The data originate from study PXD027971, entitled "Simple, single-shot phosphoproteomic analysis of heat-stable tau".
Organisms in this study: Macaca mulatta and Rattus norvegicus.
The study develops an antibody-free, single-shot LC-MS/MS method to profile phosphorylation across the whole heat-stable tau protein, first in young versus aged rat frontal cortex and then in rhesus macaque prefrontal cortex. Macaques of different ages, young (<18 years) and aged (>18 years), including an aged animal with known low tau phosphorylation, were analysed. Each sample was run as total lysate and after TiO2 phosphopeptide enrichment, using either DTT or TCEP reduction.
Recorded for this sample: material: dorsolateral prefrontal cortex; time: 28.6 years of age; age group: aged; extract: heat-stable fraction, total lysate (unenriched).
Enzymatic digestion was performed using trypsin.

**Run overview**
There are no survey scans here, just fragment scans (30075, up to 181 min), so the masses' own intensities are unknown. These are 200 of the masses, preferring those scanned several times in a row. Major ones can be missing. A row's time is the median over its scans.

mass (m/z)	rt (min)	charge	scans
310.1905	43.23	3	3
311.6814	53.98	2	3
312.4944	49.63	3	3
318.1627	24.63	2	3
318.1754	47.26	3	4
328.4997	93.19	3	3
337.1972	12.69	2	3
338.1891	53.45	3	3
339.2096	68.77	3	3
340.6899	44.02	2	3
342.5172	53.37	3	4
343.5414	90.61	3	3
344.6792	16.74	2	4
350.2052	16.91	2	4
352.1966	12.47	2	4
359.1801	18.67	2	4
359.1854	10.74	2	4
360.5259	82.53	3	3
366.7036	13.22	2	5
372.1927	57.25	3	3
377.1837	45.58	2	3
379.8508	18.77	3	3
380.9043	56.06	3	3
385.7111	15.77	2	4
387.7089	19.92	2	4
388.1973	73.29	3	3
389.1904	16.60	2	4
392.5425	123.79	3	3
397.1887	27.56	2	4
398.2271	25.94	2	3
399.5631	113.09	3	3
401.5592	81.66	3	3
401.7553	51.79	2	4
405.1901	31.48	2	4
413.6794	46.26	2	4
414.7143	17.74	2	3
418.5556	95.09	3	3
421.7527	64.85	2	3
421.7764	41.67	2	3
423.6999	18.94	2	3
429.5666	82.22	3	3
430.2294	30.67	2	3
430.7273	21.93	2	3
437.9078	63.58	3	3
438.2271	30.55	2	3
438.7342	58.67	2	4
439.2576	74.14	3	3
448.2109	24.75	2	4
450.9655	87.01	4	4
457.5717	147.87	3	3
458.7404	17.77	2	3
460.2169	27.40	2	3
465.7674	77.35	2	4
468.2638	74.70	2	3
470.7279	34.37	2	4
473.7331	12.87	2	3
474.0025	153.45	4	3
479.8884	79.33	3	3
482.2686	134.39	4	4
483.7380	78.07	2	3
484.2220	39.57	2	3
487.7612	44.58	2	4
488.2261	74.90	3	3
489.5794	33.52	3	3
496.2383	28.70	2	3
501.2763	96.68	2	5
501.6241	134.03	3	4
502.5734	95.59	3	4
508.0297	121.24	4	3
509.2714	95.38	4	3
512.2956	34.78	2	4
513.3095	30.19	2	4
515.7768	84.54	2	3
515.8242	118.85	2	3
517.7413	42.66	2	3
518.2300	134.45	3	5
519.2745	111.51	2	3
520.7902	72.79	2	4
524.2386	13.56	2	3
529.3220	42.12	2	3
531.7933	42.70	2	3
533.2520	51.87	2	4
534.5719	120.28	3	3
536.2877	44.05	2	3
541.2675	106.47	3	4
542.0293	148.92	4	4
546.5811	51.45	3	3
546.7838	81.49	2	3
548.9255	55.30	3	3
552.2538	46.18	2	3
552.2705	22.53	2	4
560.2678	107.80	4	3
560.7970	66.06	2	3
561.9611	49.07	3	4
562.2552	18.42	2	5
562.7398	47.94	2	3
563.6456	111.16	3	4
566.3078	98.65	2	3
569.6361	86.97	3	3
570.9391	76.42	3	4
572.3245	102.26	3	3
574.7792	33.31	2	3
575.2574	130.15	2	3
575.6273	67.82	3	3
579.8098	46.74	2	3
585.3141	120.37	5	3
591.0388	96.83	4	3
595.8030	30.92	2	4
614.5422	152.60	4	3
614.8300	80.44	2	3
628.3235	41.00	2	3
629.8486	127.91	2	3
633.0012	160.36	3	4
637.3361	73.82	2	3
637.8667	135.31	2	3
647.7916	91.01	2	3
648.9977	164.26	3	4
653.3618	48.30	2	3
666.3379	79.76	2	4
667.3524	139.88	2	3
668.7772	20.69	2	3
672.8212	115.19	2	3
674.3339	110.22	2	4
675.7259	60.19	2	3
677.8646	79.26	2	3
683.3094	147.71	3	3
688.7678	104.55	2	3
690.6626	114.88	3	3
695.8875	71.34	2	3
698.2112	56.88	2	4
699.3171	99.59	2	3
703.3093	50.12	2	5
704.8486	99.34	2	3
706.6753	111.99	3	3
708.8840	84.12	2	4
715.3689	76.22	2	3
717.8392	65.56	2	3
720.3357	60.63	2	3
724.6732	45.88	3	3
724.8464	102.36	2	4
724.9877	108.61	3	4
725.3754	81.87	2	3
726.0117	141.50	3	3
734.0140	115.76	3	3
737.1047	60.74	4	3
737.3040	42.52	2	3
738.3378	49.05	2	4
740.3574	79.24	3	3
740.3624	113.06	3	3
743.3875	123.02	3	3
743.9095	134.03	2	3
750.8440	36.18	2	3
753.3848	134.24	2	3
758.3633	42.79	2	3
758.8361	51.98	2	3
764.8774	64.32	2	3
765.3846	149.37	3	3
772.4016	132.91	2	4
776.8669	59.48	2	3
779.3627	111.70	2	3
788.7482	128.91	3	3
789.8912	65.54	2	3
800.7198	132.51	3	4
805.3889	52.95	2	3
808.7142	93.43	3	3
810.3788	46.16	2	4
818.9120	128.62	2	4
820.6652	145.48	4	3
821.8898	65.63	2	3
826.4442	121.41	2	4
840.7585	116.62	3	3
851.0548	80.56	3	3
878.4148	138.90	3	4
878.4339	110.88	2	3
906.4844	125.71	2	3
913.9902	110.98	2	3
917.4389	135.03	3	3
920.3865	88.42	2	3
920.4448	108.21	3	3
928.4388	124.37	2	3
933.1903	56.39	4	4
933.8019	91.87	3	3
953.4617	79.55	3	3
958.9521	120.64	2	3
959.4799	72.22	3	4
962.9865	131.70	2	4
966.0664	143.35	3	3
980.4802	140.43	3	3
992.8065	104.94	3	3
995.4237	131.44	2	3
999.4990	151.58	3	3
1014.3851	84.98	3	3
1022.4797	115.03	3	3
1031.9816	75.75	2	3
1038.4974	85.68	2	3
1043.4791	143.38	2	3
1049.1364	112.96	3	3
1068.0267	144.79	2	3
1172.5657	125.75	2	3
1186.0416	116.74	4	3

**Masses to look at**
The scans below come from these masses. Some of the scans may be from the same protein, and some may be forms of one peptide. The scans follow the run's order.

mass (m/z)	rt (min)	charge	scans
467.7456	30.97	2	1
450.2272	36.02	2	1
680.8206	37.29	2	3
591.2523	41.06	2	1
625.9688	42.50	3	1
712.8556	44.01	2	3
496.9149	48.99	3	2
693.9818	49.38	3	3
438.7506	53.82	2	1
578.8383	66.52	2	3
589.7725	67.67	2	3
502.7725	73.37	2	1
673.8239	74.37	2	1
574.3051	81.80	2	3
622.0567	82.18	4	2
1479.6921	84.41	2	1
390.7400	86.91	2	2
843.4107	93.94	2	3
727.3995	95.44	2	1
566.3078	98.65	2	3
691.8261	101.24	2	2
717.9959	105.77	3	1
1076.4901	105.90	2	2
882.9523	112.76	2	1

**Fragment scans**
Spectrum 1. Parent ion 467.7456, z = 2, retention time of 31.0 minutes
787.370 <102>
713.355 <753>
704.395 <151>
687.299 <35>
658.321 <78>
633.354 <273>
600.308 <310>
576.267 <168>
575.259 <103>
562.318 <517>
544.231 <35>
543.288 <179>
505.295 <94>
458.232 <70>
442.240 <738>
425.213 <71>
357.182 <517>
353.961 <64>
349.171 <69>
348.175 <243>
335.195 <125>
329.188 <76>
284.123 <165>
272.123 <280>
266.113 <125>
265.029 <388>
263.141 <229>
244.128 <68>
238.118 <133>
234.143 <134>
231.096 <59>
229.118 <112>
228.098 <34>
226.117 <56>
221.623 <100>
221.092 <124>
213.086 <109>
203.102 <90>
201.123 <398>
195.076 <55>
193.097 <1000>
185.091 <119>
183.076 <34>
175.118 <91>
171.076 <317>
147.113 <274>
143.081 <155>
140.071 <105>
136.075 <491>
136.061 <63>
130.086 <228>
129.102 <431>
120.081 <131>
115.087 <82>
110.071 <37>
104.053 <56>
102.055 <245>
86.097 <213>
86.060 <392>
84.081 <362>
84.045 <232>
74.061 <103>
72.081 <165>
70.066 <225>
Peak annotations: 74.061 = immonium T, 84.045 = immonium E-H2O, 84.081 = immonium K-NH3, 86.097 = immonium L/I, 102.055 = a1, 129.102 = y1-H2O, 130.086 = y1-NH3, 147.113 = y1, 203.102 = a2, 213.086 = b2-H2O, 226.117 = int. TAA-H2O, 231.096 = b2, 234.143 = y2, 244.128 = int. TAA, 284.123 = b3-H2O, 335.195 = y3, 505.295 = y5, 562.318 = y6, 600.308 = b7, 633.354 = y7, 704.395 = y8
Best candidate: ETAAGGLTSK
Confidence: very high, 99%
Other candidates: none in contention
Protein: Symplekin (SYMPK, I0FJW9)

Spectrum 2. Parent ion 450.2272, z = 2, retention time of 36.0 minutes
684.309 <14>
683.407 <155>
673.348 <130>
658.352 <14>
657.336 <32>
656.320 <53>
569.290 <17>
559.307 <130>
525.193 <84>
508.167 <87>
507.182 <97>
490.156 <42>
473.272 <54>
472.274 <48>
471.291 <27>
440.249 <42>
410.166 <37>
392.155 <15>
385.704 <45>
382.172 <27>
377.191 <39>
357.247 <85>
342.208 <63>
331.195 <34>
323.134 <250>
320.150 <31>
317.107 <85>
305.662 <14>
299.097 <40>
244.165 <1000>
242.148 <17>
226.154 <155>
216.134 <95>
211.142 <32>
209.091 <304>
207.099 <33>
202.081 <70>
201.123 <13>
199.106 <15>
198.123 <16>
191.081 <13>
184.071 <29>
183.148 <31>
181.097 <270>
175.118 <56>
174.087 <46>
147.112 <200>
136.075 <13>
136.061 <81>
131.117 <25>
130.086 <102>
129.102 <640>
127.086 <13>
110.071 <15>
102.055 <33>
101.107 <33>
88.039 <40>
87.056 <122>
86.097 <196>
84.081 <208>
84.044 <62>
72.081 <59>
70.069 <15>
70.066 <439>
Peak annotations: 70.066 = immonium P, 84.044 = immonium E-H2O, 84.081 = immonium K-NH3, 86.097 = immonium L/I, 87.056 = immonium N, 88.039 = immonium D, 101.107 = immonium K, 102.055 = a1, 129.102 = y1-H2O, 130.086 = y1-NH3, 147.112 = y1, 174.087 = int. NS-CO, 183.148 = int. IP-CO, 184.071 = int. NS-H2O, 199.106 = a2, 202.081 = int. NS, 209.091 = b2-H2O, 211.142 = int. IP, 226.154 = y2-H2O, 244.165 = y2, 299.097 = int. NSD-H2O, 317.107 = int. NSD, 323.134 = b3-H2O, 357.247 = y3, 377.191 = y7-NH3 2+, 385.704 = y7 2+, 410.166 = b4-H2O, 472.274 = y4, 525.193 = b5-H2O, 559.307 = y5, 656.320 = y6-NH3, 673.348 = y6
Best candidate: EPNSDIPK
Confidence: very high, 99%
Other candidates: none in contention
Protein: BTB/POZ domain-containing protein 8 (C1H1orf146, A0A5F8A6B3)

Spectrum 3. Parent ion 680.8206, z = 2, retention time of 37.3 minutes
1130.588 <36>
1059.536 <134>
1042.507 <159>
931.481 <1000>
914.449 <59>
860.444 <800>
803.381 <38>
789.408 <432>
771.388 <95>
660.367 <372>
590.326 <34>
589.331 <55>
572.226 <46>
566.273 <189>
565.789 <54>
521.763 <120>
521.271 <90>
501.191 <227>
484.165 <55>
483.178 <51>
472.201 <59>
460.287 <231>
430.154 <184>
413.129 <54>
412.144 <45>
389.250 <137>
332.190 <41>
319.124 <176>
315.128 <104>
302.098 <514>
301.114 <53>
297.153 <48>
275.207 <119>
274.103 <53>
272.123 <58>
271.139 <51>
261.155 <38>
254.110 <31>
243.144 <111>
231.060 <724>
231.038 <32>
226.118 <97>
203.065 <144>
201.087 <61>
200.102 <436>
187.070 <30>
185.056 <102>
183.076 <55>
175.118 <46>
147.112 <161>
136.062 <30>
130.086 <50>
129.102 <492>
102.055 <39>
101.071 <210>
Peak annotations: 101.071 = immonium Q, 102.055 = immonium E, 129.102 = y1-H2O, 130.086 = y1-NH3, 147.112 = y1, 183.076 = int. AE-H2O, 187.070 = int. DA, 200.102 = int. AQ, 201.087 = int. AE, 203.065 = a2, 231.060 = b2, 243.144 = int. NK, 271.139 = int. AQA, 272.123 = int. AAE, 274.103 = a3, 275.207 = y2, 302.098 = b3, 315.128 = int. DAQ, 389.250 = y3, 412.144 = b4-H2O, 413.129 = b4-NH3, 430.154 = b4, 460.287 = y4, 483.178 = b5-H2O, 484.165 = b5-NH3, 501.191 = b5, 521.271 = y10-H2O 2+, 521.763 = y10-NH3 2+, 565.789 = y11 2+, 572.226 = b6, 589.331 = y5, 660.367 = y6, 771.388 = y7-H2O, 789.408 = y7, 860.444 = y8, 914.449 = y9-NH3, 931.481 = y9, 1042.507 = y10-NH3, 1059.536 = y10, 1130.588 = y11
Best candidate: DDAQAAEAEANKK
Confidence: very high, 99%
Other candidates: none in contention
Protein: Neuromodulin (EGK_11312, G7MKD0)

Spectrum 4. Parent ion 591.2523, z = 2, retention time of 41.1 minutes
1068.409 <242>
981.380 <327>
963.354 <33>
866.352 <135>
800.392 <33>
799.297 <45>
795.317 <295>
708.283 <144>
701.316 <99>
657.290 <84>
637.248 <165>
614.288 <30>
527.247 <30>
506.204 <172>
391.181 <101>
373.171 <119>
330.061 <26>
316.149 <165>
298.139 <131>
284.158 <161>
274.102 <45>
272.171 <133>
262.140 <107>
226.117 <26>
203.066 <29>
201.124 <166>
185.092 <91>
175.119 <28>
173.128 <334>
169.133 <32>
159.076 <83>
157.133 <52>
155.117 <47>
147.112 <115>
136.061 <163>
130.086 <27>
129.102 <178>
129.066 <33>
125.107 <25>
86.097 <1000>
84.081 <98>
Peak annotations: 84.081 = immonium K-NH3, 86.097 = immonium L/I, 129.102 = y1-H2O, 130.086 = y1-NH3, 147.112 = y1, 159.076 = int. AS, 173.128 = a2, 201.124 = b2, 203.066 = int. SD, 262.140 = y2, 274.102 = int. SDA, 298.139 = b3-H2O, 316.149 = b3, 373.171 = y3-H2O, 391.181 = y3, 506.204 = y4, 527.247 = b6-H2O, 637.248 = y5, 708.283 = y6, 795.317 = y7, 866.352 = y8, 981.380 = y9, 1068.409 = y10
Best candidate: LSDASAMDEDK
Confidence: very high, 99%
Other candidates: none in contention
Protein: BTB/POZ domain-containing protein 8 (C1H1orf146, A0A5F8A6B3)

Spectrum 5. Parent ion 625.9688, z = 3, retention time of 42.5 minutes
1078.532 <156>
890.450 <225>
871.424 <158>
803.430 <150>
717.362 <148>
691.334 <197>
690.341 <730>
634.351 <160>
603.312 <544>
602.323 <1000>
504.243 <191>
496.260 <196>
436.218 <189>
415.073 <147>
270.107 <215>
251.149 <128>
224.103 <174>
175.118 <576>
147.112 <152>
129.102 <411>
Peak annotations: none made
Best candidate: no confident match

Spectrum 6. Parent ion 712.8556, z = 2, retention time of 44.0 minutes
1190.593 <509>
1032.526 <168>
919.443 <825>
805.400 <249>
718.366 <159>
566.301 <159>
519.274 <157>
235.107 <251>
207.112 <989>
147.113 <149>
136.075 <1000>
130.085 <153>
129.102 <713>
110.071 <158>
Peak annotations: 129.102 = y1-H2O, 130.085 = y1-NH3, 136.075 = immonium Y, 147.113 = y1, 207.112 = a2, 235.107 = b2, 519.274 = y4, 718.366 = y6, 805.400 = y7, 919.443 = y8, 1032.526 = y9, 1190.593 = y11
Best candidate: AYGTLNSAQEDKK
Confidence: very high, 99%
Other candidates: none in contention
Protein: BTB/POZ domain-containing protein 8 (C1H1orf146, A0A5F8A6B3)

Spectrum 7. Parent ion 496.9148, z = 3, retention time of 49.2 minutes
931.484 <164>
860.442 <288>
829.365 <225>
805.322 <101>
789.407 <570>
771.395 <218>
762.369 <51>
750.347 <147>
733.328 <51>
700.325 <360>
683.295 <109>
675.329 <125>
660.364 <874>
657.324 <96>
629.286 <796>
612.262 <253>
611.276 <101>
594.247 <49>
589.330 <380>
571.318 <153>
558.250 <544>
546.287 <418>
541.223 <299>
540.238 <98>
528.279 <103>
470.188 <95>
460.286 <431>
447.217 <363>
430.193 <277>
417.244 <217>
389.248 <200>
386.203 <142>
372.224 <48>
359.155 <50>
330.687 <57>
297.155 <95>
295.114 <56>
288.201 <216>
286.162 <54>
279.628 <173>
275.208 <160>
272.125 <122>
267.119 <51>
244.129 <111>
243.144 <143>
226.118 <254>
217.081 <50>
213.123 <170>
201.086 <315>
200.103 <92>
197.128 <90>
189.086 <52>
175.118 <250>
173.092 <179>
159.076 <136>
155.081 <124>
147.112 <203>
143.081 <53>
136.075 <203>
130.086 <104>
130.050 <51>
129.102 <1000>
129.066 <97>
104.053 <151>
Relative to scan 3, this peptide measures about 128.10 Da heavier. Shared peaks include that scan's y2, y3, y4, y5, y6, y7, y8 and y9. Shifted by that mass: that scan's b2 to 359.155 (b3 here), b3 to 430.193 (b4 here), b4 to 558.250 (b5 here), b5 to 629.286 (b6 here), b6 to 700.325 (b7 here).
Peak annotations: 129.102 = y1-H2O, 130.086 = y1-NH3, 143.081 = int. AA, 147.112 = y1, 173.092 = int. AE-CO, 200.103 = int. AQ, 201.086 = int. AE, 226.118 = b2-H2O, 243.144 = int. NK, 244.129 = b2, 272.125 = int. AAE, 275.208 = y2, 279.628 = b5 2+, 286.162 = y5-H2O 2+, 330.687 = y6 2+, 359.155 = b3, 372.224 = y3-NH3, 386.203 = y7-H2O 2+, 389.248 = y3, 430.193 = b4, 460.286 = y4, 540.238 = b5-H2O, 541.223 = b5-NH3, 558.250 = b5, 571.318 = y5-H2O, 589.330 = y5, 611.276 = b6-H2O, 612.262 = b6-NH3, 629.286 = b6, 660.364 = y6, 683.295 = b7-NH3, 700.325 = b7, 771.395 = y7-H2O, 789.407 = y7, 829.365 = b8, 860.442 = y8, 931.484 = y9
Best candidate: KDDAQAAEAEANKK
Confidence: very high, 99%
Other candidates: none in contention
Protein: Neuromodulin (EGK_11312, G7MKD0)

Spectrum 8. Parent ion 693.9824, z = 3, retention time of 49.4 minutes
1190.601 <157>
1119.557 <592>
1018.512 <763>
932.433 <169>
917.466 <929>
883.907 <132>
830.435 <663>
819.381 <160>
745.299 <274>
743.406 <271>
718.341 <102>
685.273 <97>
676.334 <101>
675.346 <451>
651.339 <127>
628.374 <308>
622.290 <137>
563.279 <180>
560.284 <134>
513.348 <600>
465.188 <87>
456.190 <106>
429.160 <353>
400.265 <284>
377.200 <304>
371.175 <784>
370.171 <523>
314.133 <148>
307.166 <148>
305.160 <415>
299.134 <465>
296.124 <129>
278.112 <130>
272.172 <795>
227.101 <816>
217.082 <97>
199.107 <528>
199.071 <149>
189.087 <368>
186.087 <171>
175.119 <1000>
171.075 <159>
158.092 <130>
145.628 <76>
Peak annotations: 158.092 = y1-NH3, 175.119 = y1, 189.087 = a2, 199.071 = b2-H2O, 199.107 = int. PE-CO, 217.082 = b2, 227.101 = int. PE, 272.172 = y2, 296.124 = b3-H2O, 314.133 = b3, 400.265 = y3, 429.160 = int. PESD, 513.348 = y4, 560.284 = y10 2+, 628.374 = y5, 718.341 = y14 2+, 743.406 = y6, 819.381 = y16 2+, 830.435 = y7, 883.907 = y17 2+, 917.466 = y8, 932.433 = y18 2+, 1018.512 = y9, 1119.557 = y10, 1190.601 = y11
Best candidate: ESPESDTGSATTSSDDIKPR
Confidence: very high, 99%
Other candidates: none in contention
Protein: BTB/POZ domain-containing protein 8 (C1H1orf146, A0A5F8A6B3)

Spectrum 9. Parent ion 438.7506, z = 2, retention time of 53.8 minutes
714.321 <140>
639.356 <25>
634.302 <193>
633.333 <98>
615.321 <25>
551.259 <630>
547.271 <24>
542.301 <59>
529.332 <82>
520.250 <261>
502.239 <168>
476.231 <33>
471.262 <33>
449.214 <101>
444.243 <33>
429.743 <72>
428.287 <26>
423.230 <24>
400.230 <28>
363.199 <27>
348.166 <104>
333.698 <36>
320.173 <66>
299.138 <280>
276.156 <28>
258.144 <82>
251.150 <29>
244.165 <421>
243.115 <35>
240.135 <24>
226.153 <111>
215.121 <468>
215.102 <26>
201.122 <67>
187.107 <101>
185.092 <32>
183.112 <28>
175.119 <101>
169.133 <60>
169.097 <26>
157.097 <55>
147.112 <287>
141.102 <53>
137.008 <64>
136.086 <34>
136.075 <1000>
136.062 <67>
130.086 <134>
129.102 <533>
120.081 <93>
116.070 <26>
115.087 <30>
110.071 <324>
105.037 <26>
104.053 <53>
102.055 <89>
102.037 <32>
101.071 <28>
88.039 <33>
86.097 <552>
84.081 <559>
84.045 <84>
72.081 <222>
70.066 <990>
Peak annotations: 70.066 = immonium P, 72.081 = immonium V, 84.045 = a1, 84.081 = immonium K-NH3, 86.097 = immonium L/I, 101.071 = immonium Q, 110.071 = immonium H, 129.102 = y1-H2O, 130.086 = y1-NH3, 147.112 = y1, 183.112 = a2, 226.153 = y2-H2O, 244.165 = y2, 320.173 = a3, 333.698 = y6 2+, 348.166 = b3, 428.287 = y4, 429.743 = prec-H2O 2+, 449.214 = b4, 502.239 = b5-H2O, 520.250 = b5, 529.332 = y5, 615.321 = b6-H2O, 633.333 = b6
Best candidate: [Gln->pyro-Glu]-QVHTALPK
Confidence: very high, 99%
Other candidates: none in contention
Protein: BTB/POZ domain-containing protein 8 (C1H1orf146, A0A5F8A6B3)

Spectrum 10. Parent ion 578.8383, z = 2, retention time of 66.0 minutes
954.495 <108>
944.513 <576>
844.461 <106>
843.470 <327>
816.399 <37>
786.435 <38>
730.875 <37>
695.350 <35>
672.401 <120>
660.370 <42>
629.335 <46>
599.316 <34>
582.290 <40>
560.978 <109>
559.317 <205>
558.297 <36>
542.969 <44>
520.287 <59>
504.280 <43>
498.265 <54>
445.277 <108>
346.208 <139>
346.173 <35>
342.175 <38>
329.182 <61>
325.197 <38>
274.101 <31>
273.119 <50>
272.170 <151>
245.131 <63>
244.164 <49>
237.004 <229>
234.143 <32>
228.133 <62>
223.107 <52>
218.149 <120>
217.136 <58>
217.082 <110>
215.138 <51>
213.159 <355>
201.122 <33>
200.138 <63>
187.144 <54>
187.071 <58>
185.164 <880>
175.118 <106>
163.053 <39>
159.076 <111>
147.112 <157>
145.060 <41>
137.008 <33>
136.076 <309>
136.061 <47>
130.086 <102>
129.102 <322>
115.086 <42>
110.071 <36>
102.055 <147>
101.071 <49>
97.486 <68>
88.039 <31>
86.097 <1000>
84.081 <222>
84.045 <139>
Peak annotations: 84.045 = immonium Q-NH3, 84.081 = immonium K-NH3, 86.097 = immonium L/I, 101.071 = immonium Q, 129.102 = y1-H2O, 130.086 = y1-NH3, 147.112 = y1, 159.076 = int. TG, 185.164 = a2, 187.144 = int. LT-CO, 200.138 = y2-H2O, 201.122 = y2-NH3, 213.159 = b2, 215.138 = int. LT, 218.149 = y2, 228.133 = int. NL, 273.119 = int. TGN, 329.182 = y3-NH3, 342.175 = int. NLN, 346.208 = y3, 445.277 = y4, 559.317 = y5, 672.401 = y6, 843.470 = y8, 944.513 = y9
Best candidate: VLTGNLNVQAK
Confidence: very high, 99%
Other candidates: none in contention
Protein: BTB/POZ domain-containing protein 8 (C1H1orf146, A0A5F8A6B3)

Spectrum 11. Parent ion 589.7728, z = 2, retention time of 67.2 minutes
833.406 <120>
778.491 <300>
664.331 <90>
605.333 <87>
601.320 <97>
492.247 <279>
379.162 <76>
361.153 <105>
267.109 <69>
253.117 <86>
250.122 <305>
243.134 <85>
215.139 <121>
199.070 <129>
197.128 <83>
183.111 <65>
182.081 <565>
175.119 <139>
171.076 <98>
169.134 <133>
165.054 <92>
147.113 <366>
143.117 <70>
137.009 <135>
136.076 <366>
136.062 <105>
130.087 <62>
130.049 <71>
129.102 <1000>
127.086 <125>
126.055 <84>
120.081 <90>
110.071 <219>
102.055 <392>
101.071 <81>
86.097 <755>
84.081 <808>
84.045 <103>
Peak annotations: 84.045 = immonium E-H2O, 84.081 = immonium K-NH3, 86.097 = immonium L/I, 102.055 = a1, 129.102 = y1-H2O, 130.087 = y1-NH3, 147.113 = y1, 199.070 = b2-H2O, 250.122 = y2, 361.153 = y3-H2O, 379.162 = y3, 492.247 = y4, 605.333 = y5, 833.406 = y7
Best candidate: ESENNILECK
Confidence: very high, 99%
Other candidates: none in contention
Protein: BTB/POZ domain-containing protein 8 (C1H1orf146, A0A5F8A6B3)

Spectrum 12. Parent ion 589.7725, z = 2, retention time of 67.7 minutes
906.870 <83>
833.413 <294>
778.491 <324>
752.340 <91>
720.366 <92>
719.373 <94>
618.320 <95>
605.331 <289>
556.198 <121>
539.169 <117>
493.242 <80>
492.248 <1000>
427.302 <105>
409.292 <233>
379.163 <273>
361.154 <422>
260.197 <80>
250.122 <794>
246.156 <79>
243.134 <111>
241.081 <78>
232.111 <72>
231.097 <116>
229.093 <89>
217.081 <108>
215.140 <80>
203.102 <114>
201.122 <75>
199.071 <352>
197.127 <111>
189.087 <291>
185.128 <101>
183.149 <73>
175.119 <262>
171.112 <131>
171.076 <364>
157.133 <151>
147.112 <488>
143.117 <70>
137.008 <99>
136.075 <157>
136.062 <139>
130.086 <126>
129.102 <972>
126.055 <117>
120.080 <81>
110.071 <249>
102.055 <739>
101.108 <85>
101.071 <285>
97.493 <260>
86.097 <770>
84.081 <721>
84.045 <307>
The same precursor as scan 11. Shared peaks include that scan's y1, y2, y3, y4, y5 and y7.
Peak annotations: 84.045 = immonium E-H2O, 84.081 = immonium K-NH3, 86.097 = immonium L/I, 101.108 = immonium K, 102.055 = a1, 129.102 = y1-H2O, 130.086 = y1-NH3, 147.112 = y1, 189.087 = a2, 199.071 = b2-H2O, 215.140 = int. LE-CO, 217.081 = b2, 229.093 = int. NN, 232.111 = y2-H2O, 243.134 = int. LE, 250.122 = y2, 361.154 = y3-H2O, 379.163 = y3, 492.248 = y4, 556.198 = b5-H2O, 605.331 = y5, 719.373 = y6, 833.413 = y7
Best candidate: ESENNILECK
Confidence: very high, 99%
Other candidates: none in contention
Protein: BTB/POZ domain-containing protein 8 (C1H1orf146, A0A5F8A6B3)

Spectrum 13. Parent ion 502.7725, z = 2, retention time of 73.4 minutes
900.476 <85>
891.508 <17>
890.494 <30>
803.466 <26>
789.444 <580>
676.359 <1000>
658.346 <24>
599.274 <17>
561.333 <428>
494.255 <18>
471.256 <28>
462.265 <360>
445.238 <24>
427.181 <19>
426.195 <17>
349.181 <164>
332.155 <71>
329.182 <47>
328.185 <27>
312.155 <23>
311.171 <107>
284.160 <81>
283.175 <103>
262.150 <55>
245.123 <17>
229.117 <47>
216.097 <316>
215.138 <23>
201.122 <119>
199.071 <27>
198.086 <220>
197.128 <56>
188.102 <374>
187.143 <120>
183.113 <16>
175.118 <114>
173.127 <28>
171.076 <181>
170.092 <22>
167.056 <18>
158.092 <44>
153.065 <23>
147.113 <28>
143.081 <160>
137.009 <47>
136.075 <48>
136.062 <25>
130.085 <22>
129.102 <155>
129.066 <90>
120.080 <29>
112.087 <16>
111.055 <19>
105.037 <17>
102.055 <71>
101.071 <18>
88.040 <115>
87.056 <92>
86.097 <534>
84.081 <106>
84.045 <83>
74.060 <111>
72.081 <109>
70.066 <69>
Peak annotations: 72.081 = immonium V, 74.060 = immonium T, 86.097 = immonium L/I, 87.056 = a1, 88.040 = immonium D, 112.087 = immonium R-NH3, 158.092 = y1-NH3, 173.127 = int. LS-CO, 175.118 = y1, 183.113 = int. LS-H2O, 187.143 = int. TI-CO, 188.102 = a2, 197.128 = int. TI-H2O, 198.086 = b2-H2O, 199.071 = b2-NH3, 201.122 = int. LS, 215.138 = int. TI, 216.097 = b2, 229.117 = int. ID, 245.123 = y2-NH3, 262.150 = y2, 311.171 = b3-H2O, 312.155 = b3-NH3, 328.185 = int. IDV, 329.182 = b3, 332.155 = y3-NH3, 349.181 = y3, 426.195 = b4-H2O, 427.181 = b4-NH3, 445.238 = y4-NH3, 462.265 = y4, 494.255 = prec-NH3 2+, 561.333 = y5, 658.346 = y6-H2O, 676.359 = y6, 789.444 = y7, 890.494 = y8
Best candidate: NTIDVLSSR
Confidence: very high, 99%
Other candidates: none in contention
Protein: BTB/POZ domain-containing protein 8 (C1H1orf146, A0A5F8A6B3)

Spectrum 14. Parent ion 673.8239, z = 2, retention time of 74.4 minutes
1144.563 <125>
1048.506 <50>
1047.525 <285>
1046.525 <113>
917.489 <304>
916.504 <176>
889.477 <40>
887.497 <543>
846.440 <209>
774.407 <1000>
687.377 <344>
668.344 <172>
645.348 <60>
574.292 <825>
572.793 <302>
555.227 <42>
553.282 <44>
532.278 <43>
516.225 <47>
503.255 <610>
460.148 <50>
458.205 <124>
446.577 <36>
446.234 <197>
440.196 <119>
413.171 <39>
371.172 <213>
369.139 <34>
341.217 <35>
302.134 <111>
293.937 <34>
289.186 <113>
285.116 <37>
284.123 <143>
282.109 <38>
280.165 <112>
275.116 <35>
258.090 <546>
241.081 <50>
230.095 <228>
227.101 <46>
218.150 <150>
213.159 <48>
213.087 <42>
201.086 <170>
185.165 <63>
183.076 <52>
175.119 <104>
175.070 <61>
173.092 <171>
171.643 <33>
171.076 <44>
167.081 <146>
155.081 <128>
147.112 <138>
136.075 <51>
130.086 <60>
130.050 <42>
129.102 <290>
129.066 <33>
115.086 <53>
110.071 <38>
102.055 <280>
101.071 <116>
Peak annotations: 101.071 = int. AG-CO, 129.066 = int. AG, 155.081 = int. GP, 175.070 = a2, 175.119 = y1, 230.095 = int. PC[Carbamidomethyl]-CO, 258.090 = int. PC[Carbamidomethyl], 282.109 = b3-H2O, 371.172 = int. PC[Carbamidomethyl]L, 446.234 = y4, 458.205 = int. SPC[Carbamidomethyl]L, 460.148 = b4, 503.255 = y5, 555.227 = b5-H2O, 572.793 = y11 2+, 574.292 = y6, 687.377 = y7, 774.407 = y8, 887.497 = y9, 1047.525 = y10
Best candidate: DSPC[Carbamidomethyl]LSIAGPSSR
Confidence: very high, 99%
Other candidates: none in contention
Protein: BTB/POZ domain-containing protein 8 (C1H1orf146, A0A5F8A6B3)

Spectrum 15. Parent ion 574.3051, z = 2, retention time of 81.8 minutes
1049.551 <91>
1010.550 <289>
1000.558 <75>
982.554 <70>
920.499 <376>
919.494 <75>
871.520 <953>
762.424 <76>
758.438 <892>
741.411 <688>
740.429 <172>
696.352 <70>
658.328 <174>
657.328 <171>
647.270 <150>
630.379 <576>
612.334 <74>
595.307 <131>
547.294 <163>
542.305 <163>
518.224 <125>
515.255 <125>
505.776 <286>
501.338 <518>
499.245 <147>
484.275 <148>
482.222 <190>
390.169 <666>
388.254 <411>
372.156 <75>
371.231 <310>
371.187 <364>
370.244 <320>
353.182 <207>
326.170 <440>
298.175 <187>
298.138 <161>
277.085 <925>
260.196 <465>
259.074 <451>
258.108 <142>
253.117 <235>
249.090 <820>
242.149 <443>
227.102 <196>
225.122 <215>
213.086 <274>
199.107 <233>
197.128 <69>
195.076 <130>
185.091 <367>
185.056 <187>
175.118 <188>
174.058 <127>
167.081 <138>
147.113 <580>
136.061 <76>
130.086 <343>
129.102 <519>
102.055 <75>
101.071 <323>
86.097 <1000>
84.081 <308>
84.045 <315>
Peak annotations: 84.045 = immonium E-H2O, 84.081 = immonium K-NH3, 86.097 = immonium L/I, 101.071 = immonium Q, 102.055 = immonium E, 129.102 = y1-H2O, 130.086 = y1-NH3, 147.113 = y1, 213.086 = b2-CH4SO, 242.149 = int. LQ, 249.090 = a2, 258.108 = int. QE, 259.074 = b2-H2O, 260.196 = y2, 277.085 = b2, 326.170 = b3-CH4SO, 370.244 = y3-H2O, 371.231 = y3-NH3, 372.156 = b3-H2O, 388.254 = y3, 390.169 = b3, 484.275 = int. LQEI, 501.338 = y4, 518.224 = b4, 542.305 = prec-CH4SO 2+, 630.379 = y5, 647.270 = b5, 696.352 = b6-CH4SO, 740.429 = y6-H2O, 741.411 = y6-NH3, 758.438 = y6, 871.520 = y7, 982.554 = y8-H2O, 1000.558 = y8
Best candidate: M[Oxidation]ELQEIQLK
Confidence: low, 50%
Other candidates: M[Oxidation]EIQEIQLK (low, 50%)
The sequence fits with Ile and with Leu.
Protein: Tropomyosin alpha-3 chain isoform 4 (TPM3, H9EN02) (or a close relative)

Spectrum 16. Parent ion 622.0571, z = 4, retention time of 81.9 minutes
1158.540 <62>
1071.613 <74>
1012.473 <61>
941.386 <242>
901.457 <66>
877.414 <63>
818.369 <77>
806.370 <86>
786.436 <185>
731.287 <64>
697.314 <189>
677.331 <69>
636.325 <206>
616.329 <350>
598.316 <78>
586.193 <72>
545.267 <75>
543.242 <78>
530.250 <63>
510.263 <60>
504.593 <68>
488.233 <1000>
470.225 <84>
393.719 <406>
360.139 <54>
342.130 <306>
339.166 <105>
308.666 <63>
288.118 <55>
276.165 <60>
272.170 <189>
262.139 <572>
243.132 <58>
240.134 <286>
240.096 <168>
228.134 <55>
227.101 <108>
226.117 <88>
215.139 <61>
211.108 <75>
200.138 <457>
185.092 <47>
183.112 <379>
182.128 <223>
Peak annotations: 200.138 = a2, 211.108 = b2-NH3, 215.139 = int. IE-CO, 227.101 = int. PE, 228.134 = b2, 243.132 = int. IE, 262.139 = y2, 308.666 = y5 2+, 339.166 = b3-H2O, 342.130 = int. PED, 393.719 = y7 2+, 470.225 = y4-H2O, 488.233 = y4, 598.316 = y5-H2O, 616.329 = y5, 636.325 = y11 2+, 697.314 = b6-NH3, 786.436 = y7, 901.457 = y8, 941.386 = b8-NH3
Best candidate: QVEKNDEDQKIEQDGIKPEDK
Confidence: high, 90%
Other candidates: none in contention
Protein: a variant or close relative of Neuromodulin (EGK_11312, G7MKD0)

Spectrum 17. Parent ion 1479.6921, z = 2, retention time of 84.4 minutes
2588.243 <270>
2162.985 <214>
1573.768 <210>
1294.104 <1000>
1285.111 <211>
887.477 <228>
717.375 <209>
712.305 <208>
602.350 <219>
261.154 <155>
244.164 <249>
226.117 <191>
Peak annotations: 226.117 = b3-H2O, 244.164 = y2, 602.350 = y5, 717.375 = y6, 887.477 = y8, 1285.111 = y24-H2O 2+, 1294.104 = y24 2+, 1573.768 = y14, 2162.985 = y20
Best candidate: ATAQPPTETGESSQAEEN[Deamidated]IEAVDETKPK
Confidence: moderate, 65%
Other candidates: ATAQPPTETGESSQ[Deamidated]AEENIEAVDETKPK (very low, 10%)
Positional isomers that this scan does not fully resolve.
Protein: Neuromodulin (EGK_11312, G7MKD0), if the peptide is right

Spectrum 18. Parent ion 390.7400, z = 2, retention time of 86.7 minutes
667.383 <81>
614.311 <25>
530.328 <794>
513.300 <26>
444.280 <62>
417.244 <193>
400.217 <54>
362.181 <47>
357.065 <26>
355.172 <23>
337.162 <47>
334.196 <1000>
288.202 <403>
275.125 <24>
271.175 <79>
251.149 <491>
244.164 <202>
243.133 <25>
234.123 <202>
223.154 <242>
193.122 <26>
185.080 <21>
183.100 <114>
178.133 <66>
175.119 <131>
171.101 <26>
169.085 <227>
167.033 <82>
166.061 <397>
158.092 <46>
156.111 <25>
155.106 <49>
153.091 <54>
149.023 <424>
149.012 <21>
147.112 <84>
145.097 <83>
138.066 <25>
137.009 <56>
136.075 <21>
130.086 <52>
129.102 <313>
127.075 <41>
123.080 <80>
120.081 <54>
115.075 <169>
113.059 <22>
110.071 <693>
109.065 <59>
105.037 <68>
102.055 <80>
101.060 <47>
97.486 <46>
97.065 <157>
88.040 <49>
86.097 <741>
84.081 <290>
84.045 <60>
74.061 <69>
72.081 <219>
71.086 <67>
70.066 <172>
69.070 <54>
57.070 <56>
Peak annotations: none made
Best candidate: none found

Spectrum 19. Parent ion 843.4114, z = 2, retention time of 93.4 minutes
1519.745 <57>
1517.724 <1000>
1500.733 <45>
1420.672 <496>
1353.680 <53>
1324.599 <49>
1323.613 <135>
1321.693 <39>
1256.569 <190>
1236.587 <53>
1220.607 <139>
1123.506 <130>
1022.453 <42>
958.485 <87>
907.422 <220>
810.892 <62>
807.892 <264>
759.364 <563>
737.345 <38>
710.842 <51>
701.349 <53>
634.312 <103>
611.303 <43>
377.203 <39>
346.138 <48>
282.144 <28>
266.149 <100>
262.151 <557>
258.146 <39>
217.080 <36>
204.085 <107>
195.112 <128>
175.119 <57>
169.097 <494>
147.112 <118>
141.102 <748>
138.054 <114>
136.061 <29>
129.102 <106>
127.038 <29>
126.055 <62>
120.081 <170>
Peak annotations: 141.102 = a2, 169.097 = b2, 175.119 = y1, 195.112 = int. PP, 217.080 = int. TD, 258.146 = int. GTV, 262.151 = y2, 266.149 = b3, 282.144 = int. PPS, 611.303 = int. PPSLTD, 634.312 = y6, 710.842 = y13 2+, 759.364 = y14 2+, 807.892 = y15 2+, 907.422 = y8, 1022.453 = y9, 1123.506 = y10, 1236.587 = y11, 1323.613 = y12, 1420.672 = y13, 1517.724 = y14
Best candidate: APPPSLTDC[Carbamidomethyl]IGTVDSR
Confidence: very high, 99%
Other candidates: none in contention
Protein: Charged multivesicular body protein 5 (Chmp5, Q4QQV8, Rattus norvegicus)

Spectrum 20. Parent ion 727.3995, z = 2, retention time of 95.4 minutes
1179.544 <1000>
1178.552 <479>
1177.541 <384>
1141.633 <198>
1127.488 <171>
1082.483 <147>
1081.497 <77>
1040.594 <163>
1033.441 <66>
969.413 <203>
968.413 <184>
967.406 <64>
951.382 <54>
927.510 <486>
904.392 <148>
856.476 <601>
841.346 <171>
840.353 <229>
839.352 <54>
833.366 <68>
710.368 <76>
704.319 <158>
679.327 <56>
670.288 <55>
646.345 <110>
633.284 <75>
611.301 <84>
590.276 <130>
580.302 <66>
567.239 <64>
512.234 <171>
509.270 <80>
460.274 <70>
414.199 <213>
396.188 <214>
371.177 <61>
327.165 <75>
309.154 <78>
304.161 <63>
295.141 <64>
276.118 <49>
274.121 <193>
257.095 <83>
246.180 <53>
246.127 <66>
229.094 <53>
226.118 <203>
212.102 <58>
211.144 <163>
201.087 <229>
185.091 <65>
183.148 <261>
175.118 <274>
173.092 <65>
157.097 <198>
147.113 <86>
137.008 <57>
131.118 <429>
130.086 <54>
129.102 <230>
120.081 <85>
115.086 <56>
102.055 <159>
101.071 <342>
Peak annotations: 101.071 = immonium Q, 102.055 = immonium E, 129.102 = y1-H2O, 130.086 = y1-NH3, 147.113 = y1, 157.097 = a2, 185.091 = b2, 246.180 = y2, 295.141 = b3-H2O, 309.154 = int. PQT-H2O, 327.165 = int. PQT, 396.188 = b4-H2O, 414.199 = b4, 460.274 = y4, 509.270 = b5-H2O, 512.234 = int. PIGED, 580.302 = b6-H2O, 611.301 = int. PIGEDV, 646.345 = y6, 856.476 = y8, 927.510 = y9, 1040.594 = y10, 1141.633 = y11
Best candidate: SPQTLAPIGEDVVK
Confidence: very high, 99%
Other candidates: none in contention
Protein: Symplekin (SYMPK, I0FJW9)

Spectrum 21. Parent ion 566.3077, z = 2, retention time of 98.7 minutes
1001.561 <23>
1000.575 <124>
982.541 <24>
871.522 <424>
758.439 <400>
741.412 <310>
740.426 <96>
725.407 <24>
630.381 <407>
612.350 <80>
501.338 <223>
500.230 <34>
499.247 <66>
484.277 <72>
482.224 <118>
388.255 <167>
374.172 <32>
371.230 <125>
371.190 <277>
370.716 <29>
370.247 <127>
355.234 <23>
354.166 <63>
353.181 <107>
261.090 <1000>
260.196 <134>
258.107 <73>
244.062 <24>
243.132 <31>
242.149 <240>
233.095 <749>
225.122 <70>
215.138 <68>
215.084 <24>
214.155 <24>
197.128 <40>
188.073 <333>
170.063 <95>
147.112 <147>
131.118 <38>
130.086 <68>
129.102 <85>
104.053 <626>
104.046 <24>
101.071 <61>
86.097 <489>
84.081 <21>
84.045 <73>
Peak annotations: 84.045 = immonium E-H2O, 84.081 = immonium K-NH3, 86.097 = immonium L/I, 101.071 = immonium Q, 104.053 = immonium M, 129.102 = y1-H2O, 130.086 = y1-NH3, 147.112 = y1, 214.155 = int. LQ-CO, 215.138 = int. EL-CO, 225.122 = int. EL-H2O, 233.095 = a2, 242.149 = int. LQ, 243.132 = int. EL, 258.107 = int. QE, 260.196 = y2, 261.090 = b2, 353.181 = int. ELQ-H2O, 355.234 = int. IQL, 370.247 = y3-H2O, 370.716 = y6-H2O 2+, 371.190 = int. ELQ, 371.230 = y3-NH3, 374.172 = b3, 388.255 = y3, 484.277 = int. LQEI, 499.247 = int. QEIQ, 500.230 = int. ELQE, 501.338 = y4, 630.381 = y5, 740.426 = y6-H2O, 741.412 = y6-NH3, 758.439 = y6, 871.522 = y7
Best candidate: MELQEIQLK
Confidence: low, 50%
Other candidates: MEIQEIQLK (low, 50%)
The sequence fits with Ile and with Leu.
Protein: Tropomyosin alpha-3 chain isoform 4 (TPM3, H9EN02) (or a close relative)

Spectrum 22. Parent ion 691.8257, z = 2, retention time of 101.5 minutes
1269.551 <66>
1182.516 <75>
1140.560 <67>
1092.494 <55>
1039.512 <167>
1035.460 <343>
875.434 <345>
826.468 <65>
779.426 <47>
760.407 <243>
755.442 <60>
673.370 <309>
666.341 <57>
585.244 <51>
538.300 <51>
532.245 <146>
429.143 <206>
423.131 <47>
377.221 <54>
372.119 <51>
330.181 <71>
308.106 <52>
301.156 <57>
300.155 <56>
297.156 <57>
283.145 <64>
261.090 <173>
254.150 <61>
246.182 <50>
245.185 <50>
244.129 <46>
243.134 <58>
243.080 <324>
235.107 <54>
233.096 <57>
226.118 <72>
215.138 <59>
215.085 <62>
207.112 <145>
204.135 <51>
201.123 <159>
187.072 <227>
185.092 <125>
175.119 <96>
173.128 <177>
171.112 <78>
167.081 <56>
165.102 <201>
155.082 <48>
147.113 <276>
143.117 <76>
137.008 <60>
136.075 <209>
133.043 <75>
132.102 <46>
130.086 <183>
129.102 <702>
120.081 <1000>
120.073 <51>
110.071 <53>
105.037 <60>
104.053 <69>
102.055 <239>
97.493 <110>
Peak annotations: 104.053 = immonium M, 120.081 = immonium F, 129.102 = y1-H2O, 130.086 = y1-NH3, 133.043 = immonium C(cam), 147.113 = y1, 167.081 = int. SP-H2O, 173.128 = a2, 185.092 = int. SP, 201.123 = b2, 207.112 = int. SF-CO, 235.107 = int. SF, 246.182 = y2, 297.156 = int. PAQ, 308.106 = int. FC[Carbamidomethyl], 330.181 = b3-H2O, 377.221 = y3, 423.131 = int. FC[Carbamidomethyl]D, 673.370 = y6, 760.407 = y7, 875.434 = y8, 1035.460 = y9, 1182.516 = y10, 1269.551 = y11
Best candidate: LSFC[Carbamidomethyl]DSPAQMVK
Confidence: very high, 99%
Other candidates: none in contention
Protein: BTB/POZ domain-containing protein 8 (C1H1orf146, A0A5F8A6B3)

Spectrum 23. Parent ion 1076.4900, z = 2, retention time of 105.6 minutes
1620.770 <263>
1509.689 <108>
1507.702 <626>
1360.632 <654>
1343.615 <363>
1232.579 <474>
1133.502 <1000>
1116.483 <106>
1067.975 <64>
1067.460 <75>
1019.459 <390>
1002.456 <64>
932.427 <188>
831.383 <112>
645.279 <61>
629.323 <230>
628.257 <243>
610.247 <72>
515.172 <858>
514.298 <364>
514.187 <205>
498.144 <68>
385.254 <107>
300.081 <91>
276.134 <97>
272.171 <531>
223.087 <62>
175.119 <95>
Peak annotations: 175.119 = y1, 272.171 = y2, 276.134 = int. FQ, 385.254 = y3, 514.187 = b5-H2O, 514.298 = y4, 515.172 = b5-NH3, 628.257 = b6-NH3, 629.323 = y5, 645.279 = b6, 831.383 = y7, 932.427 = y8, 1002.456 = b9-NH3, 1019.459 = b9, 1067.975 = prec-NH3 2+, 1116.483 = b10-NH3, 1133.502 = b10, 1232.579 = y11, 1343.615 = y12-NH3, 1360.632 = y12, 1507.702 = y13, 1620.770 = y14
Best candidate: QSSNDLFQVNSTSDDEIPR
Confidence: very high, 99%
Other candidates: none in contention
Protein: BTB/POZ domain-containing protein 8 (C1H1orf146, A0A5F8A6B3)

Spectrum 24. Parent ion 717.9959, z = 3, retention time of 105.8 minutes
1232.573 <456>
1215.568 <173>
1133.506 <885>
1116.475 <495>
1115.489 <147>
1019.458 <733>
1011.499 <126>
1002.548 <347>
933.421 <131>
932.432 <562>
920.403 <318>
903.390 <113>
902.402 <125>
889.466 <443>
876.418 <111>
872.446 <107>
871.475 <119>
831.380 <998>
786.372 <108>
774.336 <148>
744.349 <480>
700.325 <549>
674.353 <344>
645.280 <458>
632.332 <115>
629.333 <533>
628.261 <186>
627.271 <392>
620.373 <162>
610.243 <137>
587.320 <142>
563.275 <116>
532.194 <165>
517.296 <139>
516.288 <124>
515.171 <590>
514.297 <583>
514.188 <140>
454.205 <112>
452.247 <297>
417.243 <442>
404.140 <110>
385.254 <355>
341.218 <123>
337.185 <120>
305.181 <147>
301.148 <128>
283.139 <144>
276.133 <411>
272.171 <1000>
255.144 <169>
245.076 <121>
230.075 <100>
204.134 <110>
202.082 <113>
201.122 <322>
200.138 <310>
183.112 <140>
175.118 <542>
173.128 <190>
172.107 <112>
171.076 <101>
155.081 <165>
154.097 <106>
Same neutral mass as scan 23, at another charge and at about the same time. Shared peaks include that scan's b10, y1, y2, y3, y4, y7, y8 and y11.
Peak annotations: 175.118 = y1, 202.082 = int. SN, 230.075 = int. ND, 245.076 = int. DE, 255.144 = y2-NH3, 272.171 = y2, 276.133 = int. FQ, 283.139 = int. VNS-H2O, 301.148 = int. VNS, 385.254 = y3, 404.140 = int. SSND, 514.188 = b5-H2O, 514.297 = y4, 515.171 = b5-NH3, 532.194 = b5, 627.271 = b6-H2O, 628.261 = b6-NH3, 645.280 = b6, 744.349 = y6, 774.336 = b7-H2O, 831.380 = y7, 902.402 = b8-H2O, 903.390 = b8-NH3, 920.403 = b8, 932.432 = y8, 1019.458 = y9, 1115.489 = y10-H2O, 1116.475 = b10-NH3, 1133.506 = b10, 1232.573 = y11
Best candidate: QSSNDLFQVNSTSDDEIPR
Confidence: very high, 99%
Other candidates: none in contention
Protein: BTB/POZ domain-containing protein 8 (C1H1orf146, A0A5F8A6B3)

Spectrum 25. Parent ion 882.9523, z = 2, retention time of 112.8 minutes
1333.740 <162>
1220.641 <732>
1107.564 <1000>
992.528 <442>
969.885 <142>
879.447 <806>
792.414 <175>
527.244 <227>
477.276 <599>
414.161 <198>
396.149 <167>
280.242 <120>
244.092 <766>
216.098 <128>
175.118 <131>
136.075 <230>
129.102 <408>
Peak annotations: 129.102 = y1-H2O, 216.098 = a2, 244.092 = b2, 414.161 = b4-H2O, 477.276 = y4, 527.244 = b5-H2O, 792.414 = y7, 879.447 = y8, 992.528 = y9, 1107.564 = y10, 1220.641 = y11, 1333.740 = y12
Best candidate: NESTLLDLSSIDSSRK
Confidence: very high, 99%
Other candidates: none in contention
Protein: BTB/POZ domain-containing protein 8 (C1H1orf146, A0A5F8A6B3)

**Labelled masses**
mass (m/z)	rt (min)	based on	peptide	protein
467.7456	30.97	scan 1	ETAAGGLTSK	SYMPK
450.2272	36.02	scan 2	EPNSDIPK	C1H1orf146
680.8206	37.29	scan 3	DDAQAAEAEANKK	Neuromodulin (G7MKD0)
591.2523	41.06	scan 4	LSDASAMDEDK	C1H1orf146
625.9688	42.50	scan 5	not assigned	-
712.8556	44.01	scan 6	AYGTLNSAQEDKK	C1H1orf146
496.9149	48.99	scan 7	KDDAQAAEAEANKK	Neuromodulin (G7MKD0)
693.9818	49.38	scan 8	ESPESDTGSATTSSDDIKPR	C1H1orf146
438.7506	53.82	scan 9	[Gln->pyro-Glu]-QVHTALPK	C1H1orf146
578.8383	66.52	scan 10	VLTGNLNVQAK	C1H1orf146
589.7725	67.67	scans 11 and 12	ESENNILECK	C1H1orf146
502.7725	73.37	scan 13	NTIDVLSSR	C1H1orf146
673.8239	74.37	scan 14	DSPC[Carbamidomethyl]LSIAGPSSR	C1H1orf146
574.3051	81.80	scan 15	M[Oxidation]ELQEIQLK (I or L uncertain)	TPM3 (or a close relative)
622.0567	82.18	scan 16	QVEKNDEDQKIEQDGIKPEDK	a variant or close relative of Neuromodulin (G7MKD0)
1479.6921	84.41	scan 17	ATAQPPTETGESSQAEEN[Deamidated]IEAVDETKPK (uncertain)	Neuromodulin (G7MKD0), if the peptide is right
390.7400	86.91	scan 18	not assigned	-
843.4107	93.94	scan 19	APPPSLTDC[Carbamidomethyl]IGTVDSR	Chmp5
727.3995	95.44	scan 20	SPQTLAPIGEDVVK	SYMPK
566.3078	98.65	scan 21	MELQEIQLK (I or L uncertain)	TPM3 (or a close relative)
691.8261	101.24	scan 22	LSFC[Carbamidomethyl]DSPAQMVK	C1H1orf146
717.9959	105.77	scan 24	QSSNDLFQVNSTSDDEIPR	C1H1orf146
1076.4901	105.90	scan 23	QSSNDLFQVNSTSDDEIPR	C1H1orf146
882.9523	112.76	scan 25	NESTLLDLSSIDSSRK	C1H1orf146

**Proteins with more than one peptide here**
- Scans 1 and 20: 2 peptides of Symplekin (SYMPK, I0FJW9). These scans cover residues 1230-1239 and 1243-1256 of its 1274 residues.
- Scans 2, 4, 6, 8, 9, 10, 11, 12, 13, 14, 22, 23, 24 and 25: 12 peptides of BTB/POZ domain-containing protein 8 (C1H1orf146, A0A5F8A6B3). These scans cover residues 866-876, 887-899, 933-944, 1075-1082, 1324-1336, 1350-1360, 1417-1436, 1497-1515, 1662-1671, 1681-1696, 1708-1716 and 1763-1770 of its 1964 residues.
- Scans 3, 7 and 16: 3 peptides of Neuromodulin (EGK_11312, G7MKD0) or of its close relatives. Scan 17 may belong here too.